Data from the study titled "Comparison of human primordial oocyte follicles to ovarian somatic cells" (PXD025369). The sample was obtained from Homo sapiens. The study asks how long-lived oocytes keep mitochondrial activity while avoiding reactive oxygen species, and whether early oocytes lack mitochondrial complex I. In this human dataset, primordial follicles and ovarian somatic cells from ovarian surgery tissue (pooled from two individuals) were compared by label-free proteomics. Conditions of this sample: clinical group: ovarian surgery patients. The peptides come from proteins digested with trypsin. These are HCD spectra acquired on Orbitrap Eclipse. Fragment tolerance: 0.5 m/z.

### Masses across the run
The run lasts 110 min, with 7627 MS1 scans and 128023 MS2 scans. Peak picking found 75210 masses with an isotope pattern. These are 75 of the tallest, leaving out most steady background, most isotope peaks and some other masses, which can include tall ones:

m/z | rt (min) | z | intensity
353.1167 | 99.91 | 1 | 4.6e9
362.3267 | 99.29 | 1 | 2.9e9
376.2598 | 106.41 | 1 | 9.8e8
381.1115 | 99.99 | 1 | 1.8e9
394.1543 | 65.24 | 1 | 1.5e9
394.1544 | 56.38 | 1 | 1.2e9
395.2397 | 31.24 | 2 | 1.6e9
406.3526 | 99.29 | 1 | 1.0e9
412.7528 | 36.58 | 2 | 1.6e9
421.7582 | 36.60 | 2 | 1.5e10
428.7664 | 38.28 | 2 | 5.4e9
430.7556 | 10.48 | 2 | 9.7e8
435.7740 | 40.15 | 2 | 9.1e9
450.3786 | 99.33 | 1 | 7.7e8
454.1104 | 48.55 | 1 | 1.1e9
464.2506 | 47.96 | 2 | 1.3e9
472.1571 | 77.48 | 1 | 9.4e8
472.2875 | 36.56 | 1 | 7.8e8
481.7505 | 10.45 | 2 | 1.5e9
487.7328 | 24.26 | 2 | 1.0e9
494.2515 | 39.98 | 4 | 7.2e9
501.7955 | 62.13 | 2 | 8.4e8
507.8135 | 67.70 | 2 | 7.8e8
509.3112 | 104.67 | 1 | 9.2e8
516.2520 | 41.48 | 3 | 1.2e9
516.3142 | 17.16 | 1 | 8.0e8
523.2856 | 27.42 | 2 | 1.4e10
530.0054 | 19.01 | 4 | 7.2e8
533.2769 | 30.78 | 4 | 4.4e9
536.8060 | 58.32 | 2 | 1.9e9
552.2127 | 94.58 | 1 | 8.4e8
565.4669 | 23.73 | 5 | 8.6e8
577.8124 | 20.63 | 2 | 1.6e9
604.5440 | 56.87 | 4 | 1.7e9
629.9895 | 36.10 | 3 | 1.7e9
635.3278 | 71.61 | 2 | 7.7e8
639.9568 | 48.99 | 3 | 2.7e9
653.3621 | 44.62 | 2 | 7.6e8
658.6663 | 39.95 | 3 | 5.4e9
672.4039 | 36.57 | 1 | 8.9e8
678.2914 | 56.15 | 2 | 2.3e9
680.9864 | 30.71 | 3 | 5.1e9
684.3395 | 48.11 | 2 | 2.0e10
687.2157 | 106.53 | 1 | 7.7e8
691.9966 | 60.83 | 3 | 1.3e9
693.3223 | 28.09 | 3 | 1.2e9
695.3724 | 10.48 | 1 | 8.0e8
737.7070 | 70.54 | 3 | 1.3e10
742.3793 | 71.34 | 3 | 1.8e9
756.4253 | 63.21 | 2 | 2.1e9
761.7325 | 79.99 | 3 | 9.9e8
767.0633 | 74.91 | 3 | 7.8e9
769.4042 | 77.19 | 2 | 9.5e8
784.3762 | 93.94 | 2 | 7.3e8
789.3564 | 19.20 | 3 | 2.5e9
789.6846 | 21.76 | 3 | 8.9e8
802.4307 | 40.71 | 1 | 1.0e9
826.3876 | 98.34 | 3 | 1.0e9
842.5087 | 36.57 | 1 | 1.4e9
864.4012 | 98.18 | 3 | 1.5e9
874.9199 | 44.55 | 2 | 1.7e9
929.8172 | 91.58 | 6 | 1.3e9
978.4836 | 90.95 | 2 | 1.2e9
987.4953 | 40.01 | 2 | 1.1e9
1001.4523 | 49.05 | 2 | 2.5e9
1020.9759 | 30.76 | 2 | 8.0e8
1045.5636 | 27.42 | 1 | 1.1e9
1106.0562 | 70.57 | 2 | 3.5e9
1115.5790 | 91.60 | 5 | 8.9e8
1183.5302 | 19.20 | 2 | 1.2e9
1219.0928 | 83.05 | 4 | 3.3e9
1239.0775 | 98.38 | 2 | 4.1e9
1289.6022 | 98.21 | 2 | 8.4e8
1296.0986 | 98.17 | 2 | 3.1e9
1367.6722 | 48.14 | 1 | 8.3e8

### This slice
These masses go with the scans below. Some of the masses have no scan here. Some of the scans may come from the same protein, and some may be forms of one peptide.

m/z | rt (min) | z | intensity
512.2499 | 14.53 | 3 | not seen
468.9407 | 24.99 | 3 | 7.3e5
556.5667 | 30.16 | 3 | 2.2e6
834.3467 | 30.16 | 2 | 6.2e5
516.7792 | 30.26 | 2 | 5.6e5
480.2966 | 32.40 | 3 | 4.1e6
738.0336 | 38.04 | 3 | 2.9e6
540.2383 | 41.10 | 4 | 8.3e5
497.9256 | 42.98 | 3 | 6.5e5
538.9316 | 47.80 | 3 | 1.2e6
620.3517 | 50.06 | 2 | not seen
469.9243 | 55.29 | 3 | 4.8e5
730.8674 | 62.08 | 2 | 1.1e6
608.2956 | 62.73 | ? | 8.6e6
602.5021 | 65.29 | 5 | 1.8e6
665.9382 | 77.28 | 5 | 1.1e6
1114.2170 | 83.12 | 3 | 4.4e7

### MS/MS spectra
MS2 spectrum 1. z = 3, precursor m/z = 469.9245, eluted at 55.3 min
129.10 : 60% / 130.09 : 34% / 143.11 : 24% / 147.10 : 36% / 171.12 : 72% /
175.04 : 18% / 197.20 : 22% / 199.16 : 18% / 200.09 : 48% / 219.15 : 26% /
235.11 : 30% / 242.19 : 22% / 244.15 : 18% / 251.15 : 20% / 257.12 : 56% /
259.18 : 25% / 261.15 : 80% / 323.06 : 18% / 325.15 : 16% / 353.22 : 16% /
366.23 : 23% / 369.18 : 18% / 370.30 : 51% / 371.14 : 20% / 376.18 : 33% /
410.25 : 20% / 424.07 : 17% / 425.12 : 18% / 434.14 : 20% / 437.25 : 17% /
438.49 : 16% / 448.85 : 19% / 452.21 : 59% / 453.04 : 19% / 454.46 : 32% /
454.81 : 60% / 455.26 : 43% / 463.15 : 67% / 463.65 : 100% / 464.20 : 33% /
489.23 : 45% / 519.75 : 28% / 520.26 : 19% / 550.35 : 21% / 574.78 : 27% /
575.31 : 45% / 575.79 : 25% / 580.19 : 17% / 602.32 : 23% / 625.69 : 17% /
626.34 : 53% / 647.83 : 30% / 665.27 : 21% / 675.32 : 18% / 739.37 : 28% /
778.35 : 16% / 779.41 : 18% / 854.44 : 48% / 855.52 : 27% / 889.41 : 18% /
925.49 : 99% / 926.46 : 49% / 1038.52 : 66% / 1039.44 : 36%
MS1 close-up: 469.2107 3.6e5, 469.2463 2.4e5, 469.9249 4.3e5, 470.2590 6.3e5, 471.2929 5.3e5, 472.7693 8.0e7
Peaks accounted for: 129.10 [y1-H2O]; 143.11 [a2]; 147.10 [y1]; 171.12 [b2]; 242.19 [b3]; 244.15 [y2-NH3]; 261.15 [y2]; 353.22 [b4-NH3]; 370.30 [y6(2+) or b4]; 376.18 [y3]; 463.15 [y8(2+)]; 489.23 [y4]; 519.75 [y9(2+)]; 574.78 [b11(2+) or y10-H2O(2+)]; 626.34 [y5]; 647.83 [y12(2+)]; 739.37 [y6]; 854.44 [y7]; 855.52 [y7 iso1]; 925.49 [y8]; 926.46 [y8 iso1]; 1038.52 [y9]; 1039.44 [y9 iso1]
Possible peptides: {"LGAQLADLHLDNK": "firm"}
Source protein: Ketosamine-3-kinase (FN3KRP, Q9HA64)

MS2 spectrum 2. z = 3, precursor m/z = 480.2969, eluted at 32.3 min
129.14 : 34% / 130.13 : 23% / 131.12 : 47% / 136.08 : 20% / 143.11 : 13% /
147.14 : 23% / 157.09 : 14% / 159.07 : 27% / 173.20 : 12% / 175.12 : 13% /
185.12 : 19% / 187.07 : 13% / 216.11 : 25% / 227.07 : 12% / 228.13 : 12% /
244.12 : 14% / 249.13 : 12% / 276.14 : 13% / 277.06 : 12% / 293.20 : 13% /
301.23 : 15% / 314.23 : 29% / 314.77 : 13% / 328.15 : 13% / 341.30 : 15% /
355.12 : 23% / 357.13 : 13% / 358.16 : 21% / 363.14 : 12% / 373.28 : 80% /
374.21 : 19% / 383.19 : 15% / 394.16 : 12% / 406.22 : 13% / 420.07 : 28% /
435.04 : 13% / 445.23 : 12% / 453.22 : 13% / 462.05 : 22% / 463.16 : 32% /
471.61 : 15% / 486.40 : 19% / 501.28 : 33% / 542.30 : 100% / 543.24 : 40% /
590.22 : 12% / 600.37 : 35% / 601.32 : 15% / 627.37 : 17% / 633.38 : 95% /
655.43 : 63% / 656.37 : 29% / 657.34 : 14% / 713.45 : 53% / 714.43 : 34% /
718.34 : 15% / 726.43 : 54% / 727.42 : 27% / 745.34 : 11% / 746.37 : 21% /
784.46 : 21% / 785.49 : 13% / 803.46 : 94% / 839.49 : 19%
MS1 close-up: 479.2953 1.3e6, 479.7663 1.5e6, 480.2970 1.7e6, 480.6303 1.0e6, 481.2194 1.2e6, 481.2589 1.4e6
Peaks accounted for: 129.14 [y1-H2O]; 147.14 [y1]; 187.07 [y3(2+)]; 228.13 [b2]; 276.14 [y2]; 328.15 [b6(2+)]; 341.30 [b3]; 373.28 [y3]; 374.21 [y3 iso1]; 501.28 [y4]; 542.30 [b5]; 543.24 [b5 iso1]; 600.37 [y5]; 601.32 [y5 iso1]; 655.43 [b6]; 656.37 [b6 iso1]; 713.45 [y6]; 726.43 [b7]; 727.42 [b7 iso1]; 784.46 [y7]; 785.49 [y7 iso1]; 839.49 [b8]
Possible peptides: {"ARLSNLALVKPEK": "firm"}
Source protein: Programmed cell death protein 5 (PDCD5, O14737)

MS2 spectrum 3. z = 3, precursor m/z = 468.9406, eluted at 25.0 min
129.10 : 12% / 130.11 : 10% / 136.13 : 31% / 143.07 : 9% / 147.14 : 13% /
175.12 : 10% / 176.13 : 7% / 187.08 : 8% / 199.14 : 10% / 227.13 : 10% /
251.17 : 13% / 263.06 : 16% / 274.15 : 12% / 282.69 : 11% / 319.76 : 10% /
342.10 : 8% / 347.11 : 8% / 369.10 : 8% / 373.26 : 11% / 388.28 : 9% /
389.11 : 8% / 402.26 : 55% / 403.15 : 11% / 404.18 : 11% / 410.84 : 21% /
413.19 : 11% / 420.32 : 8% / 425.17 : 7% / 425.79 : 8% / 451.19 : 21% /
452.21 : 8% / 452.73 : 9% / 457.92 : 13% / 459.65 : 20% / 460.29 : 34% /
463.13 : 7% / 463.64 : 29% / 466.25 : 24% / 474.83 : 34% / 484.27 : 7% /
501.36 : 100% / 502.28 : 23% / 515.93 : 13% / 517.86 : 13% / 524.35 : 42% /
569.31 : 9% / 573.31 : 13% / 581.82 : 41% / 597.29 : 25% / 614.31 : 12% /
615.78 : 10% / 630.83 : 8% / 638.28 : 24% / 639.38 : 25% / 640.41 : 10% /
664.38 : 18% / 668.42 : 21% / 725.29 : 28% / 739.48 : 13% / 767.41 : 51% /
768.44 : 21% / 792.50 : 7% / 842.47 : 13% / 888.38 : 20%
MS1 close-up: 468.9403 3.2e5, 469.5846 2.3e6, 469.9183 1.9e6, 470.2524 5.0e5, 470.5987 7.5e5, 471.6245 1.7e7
Peaks accounted for: 175.12 [y1]; 251.17 [y5(2+)]; 319.76 [y6(2+)]; 347.11 [y3]; 369.10 [y7(2+)]; 452.73 [b8(2+)]; 463.13 [precursor-H2O(3+)]; 484.27 [y5-NH3]; 501.36 [y5 or b9(2+)]; 569.31 [b5]; 615.78 [b12(2+)]; 638.28 [y6 or y12(2+)]; 668.42 [b6]; 767.41 [b7]; 768.44 [b7 iso1]
Possible peptides: {"ERVALVVHPGTAR": "firm"}
Source protein: Syntaxin-4 (STX4, Q12846)

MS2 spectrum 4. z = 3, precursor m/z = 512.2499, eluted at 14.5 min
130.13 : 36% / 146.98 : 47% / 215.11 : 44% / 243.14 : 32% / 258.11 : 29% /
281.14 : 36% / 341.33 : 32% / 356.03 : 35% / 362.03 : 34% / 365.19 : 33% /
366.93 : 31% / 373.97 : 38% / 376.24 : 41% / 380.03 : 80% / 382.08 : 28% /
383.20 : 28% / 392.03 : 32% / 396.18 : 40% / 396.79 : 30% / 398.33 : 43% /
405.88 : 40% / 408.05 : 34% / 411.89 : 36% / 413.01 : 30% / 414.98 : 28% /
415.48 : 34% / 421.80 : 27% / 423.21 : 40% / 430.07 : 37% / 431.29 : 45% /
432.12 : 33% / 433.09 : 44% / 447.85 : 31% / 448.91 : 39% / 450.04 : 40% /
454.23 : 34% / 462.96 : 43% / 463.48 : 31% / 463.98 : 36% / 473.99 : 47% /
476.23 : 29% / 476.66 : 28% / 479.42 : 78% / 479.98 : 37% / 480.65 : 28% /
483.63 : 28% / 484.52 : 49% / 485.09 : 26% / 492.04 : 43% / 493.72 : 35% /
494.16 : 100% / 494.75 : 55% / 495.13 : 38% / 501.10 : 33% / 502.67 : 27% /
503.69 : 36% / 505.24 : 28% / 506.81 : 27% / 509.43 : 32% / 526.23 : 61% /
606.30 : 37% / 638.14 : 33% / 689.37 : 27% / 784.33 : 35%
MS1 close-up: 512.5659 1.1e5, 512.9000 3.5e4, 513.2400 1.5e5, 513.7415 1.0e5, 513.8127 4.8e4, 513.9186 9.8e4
Peaks accounted for: 146.98 [y1]; 258.11 [y2-H2O]; 376.24 [b6(2+)]; 398.33 [b3]; 505.24 [y8(2+) or y4-NH3]; 526.23 [b4]; 784.33 [y6]
Possible peptides: {"QRIQPQM[+15.9949]DM[+15.9949]VEK": "good"}
Source protein: Ketosamine-3-kinase (FN3KRP, Q9HA64)

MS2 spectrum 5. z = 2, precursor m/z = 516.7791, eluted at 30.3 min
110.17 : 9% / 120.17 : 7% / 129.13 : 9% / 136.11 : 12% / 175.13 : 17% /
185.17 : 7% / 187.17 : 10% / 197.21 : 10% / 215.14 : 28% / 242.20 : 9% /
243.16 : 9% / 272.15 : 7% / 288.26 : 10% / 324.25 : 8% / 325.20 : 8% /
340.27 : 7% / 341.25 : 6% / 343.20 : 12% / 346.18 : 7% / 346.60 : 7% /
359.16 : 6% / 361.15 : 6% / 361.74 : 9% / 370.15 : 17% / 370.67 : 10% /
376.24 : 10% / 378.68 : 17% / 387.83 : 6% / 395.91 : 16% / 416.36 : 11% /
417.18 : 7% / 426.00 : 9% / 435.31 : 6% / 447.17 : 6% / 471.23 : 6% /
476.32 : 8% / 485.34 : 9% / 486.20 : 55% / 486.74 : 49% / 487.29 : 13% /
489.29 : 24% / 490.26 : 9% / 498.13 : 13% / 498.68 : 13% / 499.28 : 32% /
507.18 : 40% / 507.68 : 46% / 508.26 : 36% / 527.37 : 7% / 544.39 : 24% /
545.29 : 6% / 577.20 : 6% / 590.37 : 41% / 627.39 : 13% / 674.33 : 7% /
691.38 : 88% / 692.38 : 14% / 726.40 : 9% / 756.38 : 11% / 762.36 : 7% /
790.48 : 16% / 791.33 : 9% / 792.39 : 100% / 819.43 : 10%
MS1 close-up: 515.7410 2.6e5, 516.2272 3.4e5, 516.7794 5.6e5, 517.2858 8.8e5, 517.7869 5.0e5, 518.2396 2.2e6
Peaks accounted for: 175.13 [y1]; 215.14 [a2]; 243.16 [b2]; 288.26 [y2]; 324.25 [b3-H2O]; 346.18 [y5(2+)]; 395.91 [y6(2+)]; 416.36 [y3]; 471.23 [b4-H2O]; 489.29 [b4]; 490.26 [b4 iso1]; 507.68 [precursor-H2O(2+)]; 527.37 [y4-NH3]; 544.39 [y4]; 545.29 [y4 iso1]; 674.33 [y5-NH3]; 691.38 [y5]; 692.38 [y5 iso1]; 790.48 [y6]; 791.33 [y6 iso1]
Possible peptides: {"ELVM[+15.9949]QQLR": "firm"}
Source protein: Cyclin-I2 (CCNI2, Q6ZMN8)

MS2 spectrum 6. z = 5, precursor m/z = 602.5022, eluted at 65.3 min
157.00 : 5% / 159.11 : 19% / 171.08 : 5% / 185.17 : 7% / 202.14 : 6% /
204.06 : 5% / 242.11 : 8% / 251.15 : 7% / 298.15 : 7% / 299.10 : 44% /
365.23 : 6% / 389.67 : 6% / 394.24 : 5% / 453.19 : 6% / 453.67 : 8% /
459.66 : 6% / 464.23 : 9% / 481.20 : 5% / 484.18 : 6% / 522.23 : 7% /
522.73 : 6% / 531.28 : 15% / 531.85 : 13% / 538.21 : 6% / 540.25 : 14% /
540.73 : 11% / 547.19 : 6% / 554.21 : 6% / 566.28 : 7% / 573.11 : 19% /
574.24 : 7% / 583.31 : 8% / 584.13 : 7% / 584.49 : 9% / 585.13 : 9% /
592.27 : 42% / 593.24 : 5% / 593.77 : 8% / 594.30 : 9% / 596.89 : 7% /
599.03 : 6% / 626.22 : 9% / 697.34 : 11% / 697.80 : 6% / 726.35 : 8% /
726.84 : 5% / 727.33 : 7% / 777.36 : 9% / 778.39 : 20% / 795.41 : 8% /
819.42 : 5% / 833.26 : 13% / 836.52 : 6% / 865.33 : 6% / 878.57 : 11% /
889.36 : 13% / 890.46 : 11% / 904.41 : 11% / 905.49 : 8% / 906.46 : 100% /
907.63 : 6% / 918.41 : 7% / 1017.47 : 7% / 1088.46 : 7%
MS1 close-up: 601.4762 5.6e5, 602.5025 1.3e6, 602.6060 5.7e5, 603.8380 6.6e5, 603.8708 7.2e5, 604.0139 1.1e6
Peaks accounted for: 540.25 [b10(2+)]; 596.89 [b11(2+)]; 626.22 [y11(2+)]; 697.34 [b14(2+)]; 833.26 [y7]; 836.52 [y15(2+)]; 904.41 [y8]; 905.49 [y8 iso1]; 1017.47 [y9]
Possible peptides: {"KGDRVFTSSTISGGYAEYALAADHTVYK via the M+1 peak": "good"}
Source protein: Quinone oxidoreductase (CRYZ, Q08257)

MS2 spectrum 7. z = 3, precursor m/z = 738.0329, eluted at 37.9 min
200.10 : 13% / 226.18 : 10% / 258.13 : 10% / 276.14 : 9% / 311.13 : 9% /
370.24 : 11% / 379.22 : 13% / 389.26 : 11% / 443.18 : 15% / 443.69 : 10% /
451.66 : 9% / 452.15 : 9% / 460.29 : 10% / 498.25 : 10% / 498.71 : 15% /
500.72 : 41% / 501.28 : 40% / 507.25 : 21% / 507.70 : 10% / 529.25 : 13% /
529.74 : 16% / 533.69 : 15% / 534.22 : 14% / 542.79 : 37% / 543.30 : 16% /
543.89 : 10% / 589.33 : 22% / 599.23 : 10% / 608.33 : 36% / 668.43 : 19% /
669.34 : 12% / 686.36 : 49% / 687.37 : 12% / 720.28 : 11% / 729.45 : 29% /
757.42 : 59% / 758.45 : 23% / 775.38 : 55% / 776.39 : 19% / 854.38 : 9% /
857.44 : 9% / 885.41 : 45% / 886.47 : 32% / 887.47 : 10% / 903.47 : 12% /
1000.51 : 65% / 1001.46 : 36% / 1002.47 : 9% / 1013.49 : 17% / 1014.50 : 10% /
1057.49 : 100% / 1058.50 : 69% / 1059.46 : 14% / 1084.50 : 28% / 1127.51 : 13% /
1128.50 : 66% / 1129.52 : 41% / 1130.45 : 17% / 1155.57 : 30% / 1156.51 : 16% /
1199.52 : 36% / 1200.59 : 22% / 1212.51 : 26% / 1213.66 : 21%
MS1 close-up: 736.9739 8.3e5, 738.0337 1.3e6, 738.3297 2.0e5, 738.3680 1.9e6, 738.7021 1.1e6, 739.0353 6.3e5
Peaks accounted for: 258.13 [a2 or y2-H2O]; 276.14 [y2]; 379.22 [b7(2+)]; 389.26 [y3]; 443.18 [b8(2+) or y4-NH3]; 460.29 [y4]; 500.72 [y9(2+)]; 507.25 [b9(2+)]; 529.74 [y10(2+)]; 542.79 [b10(2+)]; 589.33 [y5]; 686.36 [b6]; 687.37 [b6 iso1]; 757.42 [b7]; 758.45 [b7 iso1]; 775.38 [y7]; 776.39 [y7 iso1]; 857.44 [a8]; 885.41 [b8]; 886.47 [b8 iso1]; 903.47 [y8]; 1000.51 [y9]; 1001.46 [y9 iso1]; 1013.49 [b9]; 1014.50 [b9 iso1]; 1057.49 [y10]; 1058.50 [y10 iso1]; 1084.50 [b10]; 1128.50 [y11]; 1129.52 [y11 iso1]; 1155.57 [b11]; 1156.51 [b11 iso1]; 1199.52 [y12]; 1200.59 [y12 iso1]; 1212.51 [b12]; 1213.66 [b12 iso1]
Possible peptides: {"EREGTLAQQAAGPQGEEALEK": "firm"}
Source protein: MAP7 domain-containing protein 2 (MAP7D2, Q96T17)

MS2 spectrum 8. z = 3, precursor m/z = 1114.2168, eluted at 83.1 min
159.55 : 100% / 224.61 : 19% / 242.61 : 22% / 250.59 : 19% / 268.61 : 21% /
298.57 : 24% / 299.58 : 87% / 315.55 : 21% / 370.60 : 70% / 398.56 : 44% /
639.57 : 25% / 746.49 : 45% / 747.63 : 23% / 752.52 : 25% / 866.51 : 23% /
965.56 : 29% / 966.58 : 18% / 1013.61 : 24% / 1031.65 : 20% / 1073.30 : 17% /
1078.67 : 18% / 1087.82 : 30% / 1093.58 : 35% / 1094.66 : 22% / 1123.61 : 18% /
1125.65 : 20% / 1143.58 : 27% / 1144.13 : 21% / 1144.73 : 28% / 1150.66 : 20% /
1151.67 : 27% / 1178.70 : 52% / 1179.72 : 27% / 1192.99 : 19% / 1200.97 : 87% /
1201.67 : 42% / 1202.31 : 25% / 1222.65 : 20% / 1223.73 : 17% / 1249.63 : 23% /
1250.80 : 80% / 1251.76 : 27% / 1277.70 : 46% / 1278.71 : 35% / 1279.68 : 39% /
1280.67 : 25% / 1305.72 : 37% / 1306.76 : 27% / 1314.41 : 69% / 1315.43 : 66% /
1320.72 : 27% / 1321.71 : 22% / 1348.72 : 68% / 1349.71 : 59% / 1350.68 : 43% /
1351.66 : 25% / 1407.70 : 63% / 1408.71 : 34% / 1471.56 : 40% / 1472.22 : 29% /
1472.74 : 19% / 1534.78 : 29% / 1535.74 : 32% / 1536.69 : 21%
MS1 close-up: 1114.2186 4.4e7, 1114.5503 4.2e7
Peaks accounted for: none
Possible peptides: no peptide assigned

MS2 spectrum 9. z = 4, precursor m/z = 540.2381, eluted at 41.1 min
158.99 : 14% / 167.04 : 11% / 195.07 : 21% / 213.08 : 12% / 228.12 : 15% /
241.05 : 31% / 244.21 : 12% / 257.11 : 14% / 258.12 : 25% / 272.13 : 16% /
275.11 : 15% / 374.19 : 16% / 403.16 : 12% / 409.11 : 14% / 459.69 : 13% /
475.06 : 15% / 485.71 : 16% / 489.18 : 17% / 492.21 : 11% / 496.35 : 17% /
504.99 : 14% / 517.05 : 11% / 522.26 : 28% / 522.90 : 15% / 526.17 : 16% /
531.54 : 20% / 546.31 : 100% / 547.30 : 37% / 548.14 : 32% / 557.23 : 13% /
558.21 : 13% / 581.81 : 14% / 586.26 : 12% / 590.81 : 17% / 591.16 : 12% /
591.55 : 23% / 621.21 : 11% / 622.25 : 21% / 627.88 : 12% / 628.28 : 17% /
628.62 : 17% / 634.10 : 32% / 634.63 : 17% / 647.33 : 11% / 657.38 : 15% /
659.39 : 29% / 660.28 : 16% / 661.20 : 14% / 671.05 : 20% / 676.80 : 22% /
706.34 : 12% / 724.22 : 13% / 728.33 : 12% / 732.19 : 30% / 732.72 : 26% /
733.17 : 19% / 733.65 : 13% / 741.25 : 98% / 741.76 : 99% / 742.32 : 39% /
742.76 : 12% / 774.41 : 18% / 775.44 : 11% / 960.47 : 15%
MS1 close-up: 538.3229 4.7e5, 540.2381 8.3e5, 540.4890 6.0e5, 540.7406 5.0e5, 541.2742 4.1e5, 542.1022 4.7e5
Peaks accounted for: 158.99 [Imm-W]; 241.05 [b2-H2O]; 275.11 [y2]; 374.19 [y3]; 489.18 [y4 or a4]; 517.05 [b4]; 531.54 [y9(2+)]; 546.31 [y5]; 547.30 [y5 iso1]; 634.10 [y16(3+)]; 659.39 [y6]; 660.28 [y6 iso1]; 741.25 [b12-H2O(2+)]; 774.41 [y7]; 775.44 [y7 iso1]; 960.47 [y8 or b8]
Possible peptides: {"EEEEDRDGHTWDIGDVQK": "firm"}
Source protein: NACHT, LRR and PYD domains-containing protein 2 (NLRP2, Q9NX02)

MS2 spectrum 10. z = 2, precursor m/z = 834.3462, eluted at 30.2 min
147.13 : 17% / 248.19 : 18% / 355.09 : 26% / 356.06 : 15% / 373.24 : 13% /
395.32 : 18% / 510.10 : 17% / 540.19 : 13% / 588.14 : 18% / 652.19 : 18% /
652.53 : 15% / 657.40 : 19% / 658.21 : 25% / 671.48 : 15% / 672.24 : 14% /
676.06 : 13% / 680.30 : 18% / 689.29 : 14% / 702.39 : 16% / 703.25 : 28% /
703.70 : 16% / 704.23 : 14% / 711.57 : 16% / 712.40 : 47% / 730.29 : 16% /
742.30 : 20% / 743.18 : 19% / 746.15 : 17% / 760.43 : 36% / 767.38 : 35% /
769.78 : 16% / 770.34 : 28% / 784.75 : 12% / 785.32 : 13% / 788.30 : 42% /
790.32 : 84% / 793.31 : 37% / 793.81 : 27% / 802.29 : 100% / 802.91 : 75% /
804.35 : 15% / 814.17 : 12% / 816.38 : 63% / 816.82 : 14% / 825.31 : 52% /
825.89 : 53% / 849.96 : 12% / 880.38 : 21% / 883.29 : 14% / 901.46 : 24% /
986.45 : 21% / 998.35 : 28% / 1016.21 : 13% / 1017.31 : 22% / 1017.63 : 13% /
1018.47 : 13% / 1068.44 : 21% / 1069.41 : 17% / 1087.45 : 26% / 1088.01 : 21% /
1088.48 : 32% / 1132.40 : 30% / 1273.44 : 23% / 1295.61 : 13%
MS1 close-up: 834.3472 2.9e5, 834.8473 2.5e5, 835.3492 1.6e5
Peaks accounted for: 147.13 [y1]; 248.19 [y2]; 355.09 [b3-H2O]; 373.24 [b3]; 395.32 [y3]; 510.10 [y4]; 652.19 [y6]; 712.40 [y12(2+)]; 767.38 [y7]; 769.78 [y13(2+)]; 770.34 [b6-H2O]; 788.30 [b6]; 825.31 [precursor-H2O(2+)]; 880.38 [y8]; 883.29 [b7-H2O]; 901.46 [b7]; 998.35 [b8-H2O]; 1016.21 [b8]; 1017.31 [y9]; 1087.45 [b9]; 1132.40 [y10]; 1273.44 [b11]; 1295.61 [y11]
Possible peptides: {"EDQYDHLDAADM[+15.9949]TK": "firm"}
Source protein: Heat shock 70 kDa protein 4 (HSPA4, P34932)

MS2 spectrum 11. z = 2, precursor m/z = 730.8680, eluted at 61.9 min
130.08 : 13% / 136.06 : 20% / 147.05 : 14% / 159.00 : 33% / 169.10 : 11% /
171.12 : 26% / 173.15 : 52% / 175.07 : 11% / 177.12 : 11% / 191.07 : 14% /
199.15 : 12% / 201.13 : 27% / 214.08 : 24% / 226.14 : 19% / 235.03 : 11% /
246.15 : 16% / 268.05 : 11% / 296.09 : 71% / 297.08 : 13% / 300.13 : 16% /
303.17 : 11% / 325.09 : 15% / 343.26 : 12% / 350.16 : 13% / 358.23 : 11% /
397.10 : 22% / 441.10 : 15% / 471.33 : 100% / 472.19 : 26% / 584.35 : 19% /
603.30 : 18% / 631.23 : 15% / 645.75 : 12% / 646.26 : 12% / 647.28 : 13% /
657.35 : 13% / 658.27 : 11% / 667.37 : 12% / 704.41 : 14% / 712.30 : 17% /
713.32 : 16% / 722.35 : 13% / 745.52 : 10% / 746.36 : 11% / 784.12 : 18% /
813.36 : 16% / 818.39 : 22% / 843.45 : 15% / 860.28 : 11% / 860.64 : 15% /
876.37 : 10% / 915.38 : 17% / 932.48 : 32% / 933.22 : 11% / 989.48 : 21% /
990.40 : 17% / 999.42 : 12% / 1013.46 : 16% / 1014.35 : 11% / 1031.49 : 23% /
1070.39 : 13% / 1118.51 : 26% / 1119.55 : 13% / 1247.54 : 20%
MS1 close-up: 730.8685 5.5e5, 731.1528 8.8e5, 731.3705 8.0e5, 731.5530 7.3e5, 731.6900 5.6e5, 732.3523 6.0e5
Peaks accounted for: 130.08 [y1-NH3]; 147.05 [y1]; 214.08 [b2]; 246.15 [y2]; 325.09 [b3-H2O]; 343.26 [b3]; 471.33 [y4]; 472.19 [b4]; 584.35 [y5]; 712.30 [b6-H2O]; 843.45 [y7-NH3]; 860.28 [b7-NH3]; 989.48 [y8]; 1070.39 [b9-NH3]; 1118.51 [y9]; 1119.55 [y9 iso1]; 1247.54 [y10]
Possible peptides: {"VNEEEEFIPQVK": "firm"}
Source protein: Cyclin-I2 (CCNI2, Q6ZMN8)

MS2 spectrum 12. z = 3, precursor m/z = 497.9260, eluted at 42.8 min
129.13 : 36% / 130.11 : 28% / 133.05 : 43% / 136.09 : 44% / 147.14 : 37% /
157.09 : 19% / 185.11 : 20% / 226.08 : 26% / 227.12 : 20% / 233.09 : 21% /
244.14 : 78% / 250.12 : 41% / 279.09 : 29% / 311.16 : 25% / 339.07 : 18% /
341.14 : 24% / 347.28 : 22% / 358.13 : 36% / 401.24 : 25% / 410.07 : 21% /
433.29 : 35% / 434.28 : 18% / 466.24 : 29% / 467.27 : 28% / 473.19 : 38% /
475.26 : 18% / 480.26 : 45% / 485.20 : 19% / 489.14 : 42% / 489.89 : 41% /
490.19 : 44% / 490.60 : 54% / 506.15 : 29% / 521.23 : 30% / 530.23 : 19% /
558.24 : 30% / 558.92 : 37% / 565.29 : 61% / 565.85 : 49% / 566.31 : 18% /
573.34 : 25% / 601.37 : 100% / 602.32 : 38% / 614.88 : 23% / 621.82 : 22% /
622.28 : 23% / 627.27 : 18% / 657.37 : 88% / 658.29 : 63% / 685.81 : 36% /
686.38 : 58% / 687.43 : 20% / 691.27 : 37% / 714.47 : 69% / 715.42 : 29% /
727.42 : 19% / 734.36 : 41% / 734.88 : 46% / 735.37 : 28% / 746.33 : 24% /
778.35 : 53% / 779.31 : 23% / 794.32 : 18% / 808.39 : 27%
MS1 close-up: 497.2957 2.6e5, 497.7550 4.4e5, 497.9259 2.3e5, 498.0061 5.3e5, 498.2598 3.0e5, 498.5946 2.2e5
Peaks accounted for: 129.13 [y1-H2O]; 136.09 [Imm-Y]; 147.14 [y1]; 244.14 [y2]; 358.13 [b6(2+)]; 401.24 [b7(2+)]; 433.29 [b3]; 506.15 [y4]; 530.23 [b4 or y10(2+)]; 573.34 [a5]; 601.37 [b5]; 602.32 [b5 iso1]; 691.27 [y6]; 714.47 [b6]; 715.42 [b6 iso1]; 778.35 [y7]; 779.31 [y7 iso1]
Possible peptides: {"YRLPALSGQDM[+15.9949]PK": "firm"}
Source protein: MAP7 domain-containing protein 2 (MAP7D2, Q96T17)

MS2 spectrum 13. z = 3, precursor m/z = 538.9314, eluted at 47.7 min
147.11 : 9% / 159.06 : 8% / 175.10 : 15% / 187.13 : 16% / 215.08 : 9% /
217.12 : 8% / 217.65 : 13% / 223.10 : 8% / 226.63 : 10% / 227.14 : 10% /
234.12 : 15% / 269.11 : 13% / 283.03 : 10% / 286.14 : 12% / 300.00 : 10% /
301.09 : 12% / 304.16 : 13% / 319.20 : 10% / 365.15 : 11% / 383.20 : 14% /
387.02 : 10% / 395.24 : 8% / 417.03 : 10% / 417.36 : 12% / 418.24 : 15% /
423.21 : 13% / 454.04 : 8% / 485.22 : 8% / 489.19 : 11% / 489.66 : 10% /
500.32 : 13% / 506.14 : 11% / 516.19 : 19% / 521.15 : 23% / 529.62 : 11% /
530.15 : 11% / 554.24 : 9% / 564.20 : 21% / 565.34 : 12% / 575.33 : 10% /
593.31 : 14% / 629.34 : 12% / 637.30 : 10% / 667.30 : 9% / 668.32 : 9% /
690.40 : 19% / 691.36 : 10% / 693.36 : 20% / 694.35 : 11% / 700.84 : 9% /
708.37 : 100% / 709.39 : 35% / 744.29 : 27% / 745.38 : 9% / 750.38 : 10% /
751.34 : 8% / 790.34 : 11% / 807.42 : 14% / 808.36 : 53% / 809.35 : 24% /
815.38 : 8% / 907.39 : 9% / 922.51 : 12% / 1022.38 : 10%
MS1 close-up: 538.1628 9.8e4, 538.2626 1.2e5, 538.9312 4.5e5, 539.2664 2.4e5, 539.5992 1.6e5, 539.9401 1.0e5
Peaks accounted for: 175.10 [y1]; 269.11 [b2-NH3]; 286.14 [b2]; 304.16 [y2]; 365.15 [b3-H2O]; 383.20 [b3]; 395.24 [b7-H2O(2+)]; 417.36 [y3]; 564.20 [y4]; 575.33 [b5-H2O]; 593.31 [b5]; 690.40 [b6-H2O]; 691.36 [b6-H2O iso1]; 693.36 [y5]; 694.35 [y5 iso1]; 708.37 [b6]; 709.39 [b6 iso1]; 807.42 [b7]; 808.36 [y6]; 809.35 [y6 iso1]; 907.39 [y7]; 922.51 [b8]; 1022.38 [y8]
Possible peptides: {"ERPPLDVDEM[+15.9949]LER": "firm"}
Source protein: NACHT, LRR and PYD domains-containing protein 2 (NLRP2, Q9NX02)

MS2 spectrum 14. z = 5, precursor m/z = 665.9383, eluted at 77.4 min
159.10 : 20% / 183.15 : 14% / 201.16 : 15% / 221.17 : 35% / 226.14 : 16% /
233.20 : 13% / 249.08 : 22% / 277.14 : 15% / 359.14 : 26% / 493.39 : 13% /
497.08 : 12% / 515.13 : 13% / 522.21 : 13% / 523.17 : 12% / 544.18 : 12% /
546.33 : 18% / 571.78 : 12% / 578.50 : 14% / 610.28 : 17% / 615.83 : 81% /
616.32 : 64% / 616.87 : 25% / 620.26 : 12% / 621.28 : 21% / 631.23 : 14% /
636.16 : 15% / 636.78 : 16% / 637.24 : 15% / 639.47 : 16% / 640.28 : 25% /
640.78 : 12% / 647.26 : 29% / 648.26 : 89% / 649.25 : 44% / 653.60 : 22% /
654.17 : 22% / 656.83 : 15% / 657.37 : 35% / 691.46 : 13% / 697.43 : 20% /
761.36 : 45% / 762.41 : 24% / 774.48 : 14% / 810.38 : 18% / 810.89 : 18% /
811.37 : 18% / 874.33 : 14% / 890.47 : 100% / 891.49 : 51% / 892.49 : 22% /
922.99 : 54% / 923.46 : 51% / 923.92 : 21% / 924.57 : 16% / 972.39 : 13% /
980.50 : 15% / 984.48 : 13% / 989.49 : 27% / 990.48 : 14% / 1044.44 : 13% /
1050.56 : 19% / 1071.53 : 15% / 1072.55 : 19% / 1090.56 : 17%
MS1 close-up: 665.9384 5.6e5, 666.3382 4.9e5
Peaks accounted for: 159.10 [Imm-W]; 522.21 [y4]; 571.78 [y10(2+)]; 615.83 [y16(3+)]; 620.26 [a5]; 621.28 [y5]; 631.23 [b5-NH3]; 640.28 [y11(2+)]; 648.26 [b5]; 649.25 [b5 iso1]; 761.36 [b6]; 762.41 [b6 iso1]; 810.38 [y14(2+)]; 874.33 [y15(2+)]; 890.47 [b7]; 891.49 [b7 iso1]; 922.99 [y16(2+)]; 984.48 [y8]; 989.49 [b8]; 990.48 [b8 iso1]; 1044.44 [y18(2+)]; 1071.53 [y9]; 1072.55 [b9-H2O]; 1090.56 [b9]
Possible peptides: {"ARFSWIEVTFENPQVQIHASPEHVVM[+15.9949]TR via the M+1 peak": "firm"}
Source protein: Inter-alpha-trypsin inhibitor heavy chain H4 (ITIH4, Q3T052, Bos taurus), a common contaminant

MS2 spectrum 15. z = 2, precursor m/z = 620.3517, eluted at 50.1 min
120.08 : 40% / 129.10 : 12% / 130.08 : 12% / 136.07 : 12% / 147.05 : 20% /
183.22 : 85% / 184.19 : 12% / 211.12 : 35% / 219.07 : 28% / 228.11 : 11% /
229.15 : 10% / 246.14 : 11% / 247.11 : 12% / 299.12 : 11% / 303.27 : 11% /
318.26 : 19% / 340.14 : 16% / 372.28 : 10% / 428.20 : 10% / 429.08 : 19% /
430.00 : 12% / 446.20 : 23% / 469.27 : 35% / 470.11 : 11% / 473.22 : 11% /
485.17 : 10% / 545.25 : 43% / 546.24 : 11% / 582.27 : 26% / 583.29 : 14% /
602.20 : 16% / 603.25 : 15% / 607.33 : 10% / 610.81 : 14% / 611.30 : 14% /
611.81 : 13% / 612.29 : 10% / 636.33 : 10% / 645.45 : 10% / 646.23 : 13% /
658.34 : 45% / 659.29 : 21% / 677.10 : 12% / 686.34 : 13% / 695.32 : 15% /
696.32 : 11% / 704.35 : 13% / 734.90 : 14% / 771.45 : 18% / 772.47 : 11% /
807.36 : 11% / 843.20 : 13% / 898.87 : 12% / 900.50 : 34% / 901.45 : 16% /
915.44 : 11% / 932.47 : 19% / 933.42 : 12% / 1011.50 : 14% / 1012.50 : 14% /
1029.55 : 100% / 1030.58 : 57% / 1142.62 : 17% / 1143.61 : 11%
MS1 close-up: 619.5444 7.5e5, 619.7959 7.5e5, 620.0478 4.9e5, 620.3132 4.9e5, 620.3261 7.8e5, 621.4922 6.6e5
Peaks accounted for: 129.10 [y1-H2O]; 147.05 [y1]; 183.22 [a2]; 211.12 [b2]; 318.26 [y3]; 340.14 [b3]; 428.20 [y4-H2O]; 446.20 [y4]; 469.27 [b4]; 470.11 [b4 iso1]; 545.25 [y5]; 546.24 [y5 iso1]; 582.27 [b5]; 611.30 [precursor-H2O(2+)]; 658.34 [y6]; 659.29 [y6 iso1]; 695.32 [b6]; 771.45 [y7]; 772.47 [y7 iso1]; 900.50 [y8]; 901.45 [y8 iso1]; 1011.50 [y9-H2O]; 1012.50 [y9-NH3]; 1029.55 [y9]; 1030.58 [y9 iso1]; 1142.62 [y10]; 1143.61 [y10 iso1]
Possible peptides: {"PIEEIIVQNGK": "good"}

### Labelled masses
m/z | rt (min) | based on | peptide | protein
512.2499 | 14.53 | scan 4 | QRIQPQM[+15.9949]DM[+15.9949]VEK | FN3KRP
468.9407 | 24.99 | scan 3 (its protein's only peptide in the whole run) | ERVALVVHPGTAR | STX4 (rests on one peptide)
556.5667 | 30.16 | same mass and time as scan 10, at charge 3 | EDQYDHLDAADM[+15.9949]TK | HSPA4
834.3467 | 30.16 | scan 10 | EDQYDHLDAADM[+15.9949]TK | HSPA4
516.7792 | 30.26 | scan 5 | ELVM[+15.9949]QQLR | CCNI2
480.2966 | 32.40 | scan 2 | ARLSNLALVKPEK | PDCD5
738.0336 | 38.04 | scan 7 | EREGTLAQQAAGPQGEEALEK | MAP7D2
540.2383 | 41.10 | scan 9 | EEEEDRDGHTWDIGDVQK | NLRP2
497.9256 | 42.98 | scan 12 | YRLPALSGQDM[+15.9949]PK | MAP7D2
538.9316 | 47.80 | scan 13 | ERPPLDVDEM[+15.9949]LER | NLRP2
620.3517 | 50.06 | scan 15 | PIEEIIVQNGK | -
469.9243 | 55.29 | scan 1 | LGAQLADLHLDNK | FN3KRP
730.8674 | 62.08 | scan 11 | VNEEEEFIPQVK | CCNI2
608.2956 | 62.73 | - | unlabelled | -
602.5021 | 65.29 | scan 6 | KGDRVFTSSTISGGYAEYALAADHTVYK via the M+1 peak | CRYZ
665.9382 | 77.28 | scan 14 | ARFSWIEVTFENPQVQIHASPEHVVM[+15.9949]TR via the M+1 peak | ITIH4 of Bos taurus, a contaminant
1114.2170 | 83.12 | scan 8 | unlabelled | -

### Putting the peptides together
- Scans 1 and 4: 2 peptides of Ketosamine-3-kinase (FN3KRP, Q9HA64). These scans cover residues 103-115 and 171-182 of its 309 residues.
- Scans 5 and 11: 2 peptides of Cyclin-I2 (CCNI2, Q6ZMN8). These scans cover residues 206-217 and 346-353 of its 369 residues.
- Scans 7 and 12: 2 peptides of MAP7 domain-containing protein 2 (MAP7D2, Q96T17). These scans cover residues 319-331 and 342-362 of its 732 residues.
- Scans 9 and 13: 2 peptides of NACHT, LRR and PYD domains-containing protein 2 (NLRP2, Q9NX02). These scans cover residues 114-126 and 520-537 of its 1062 residues.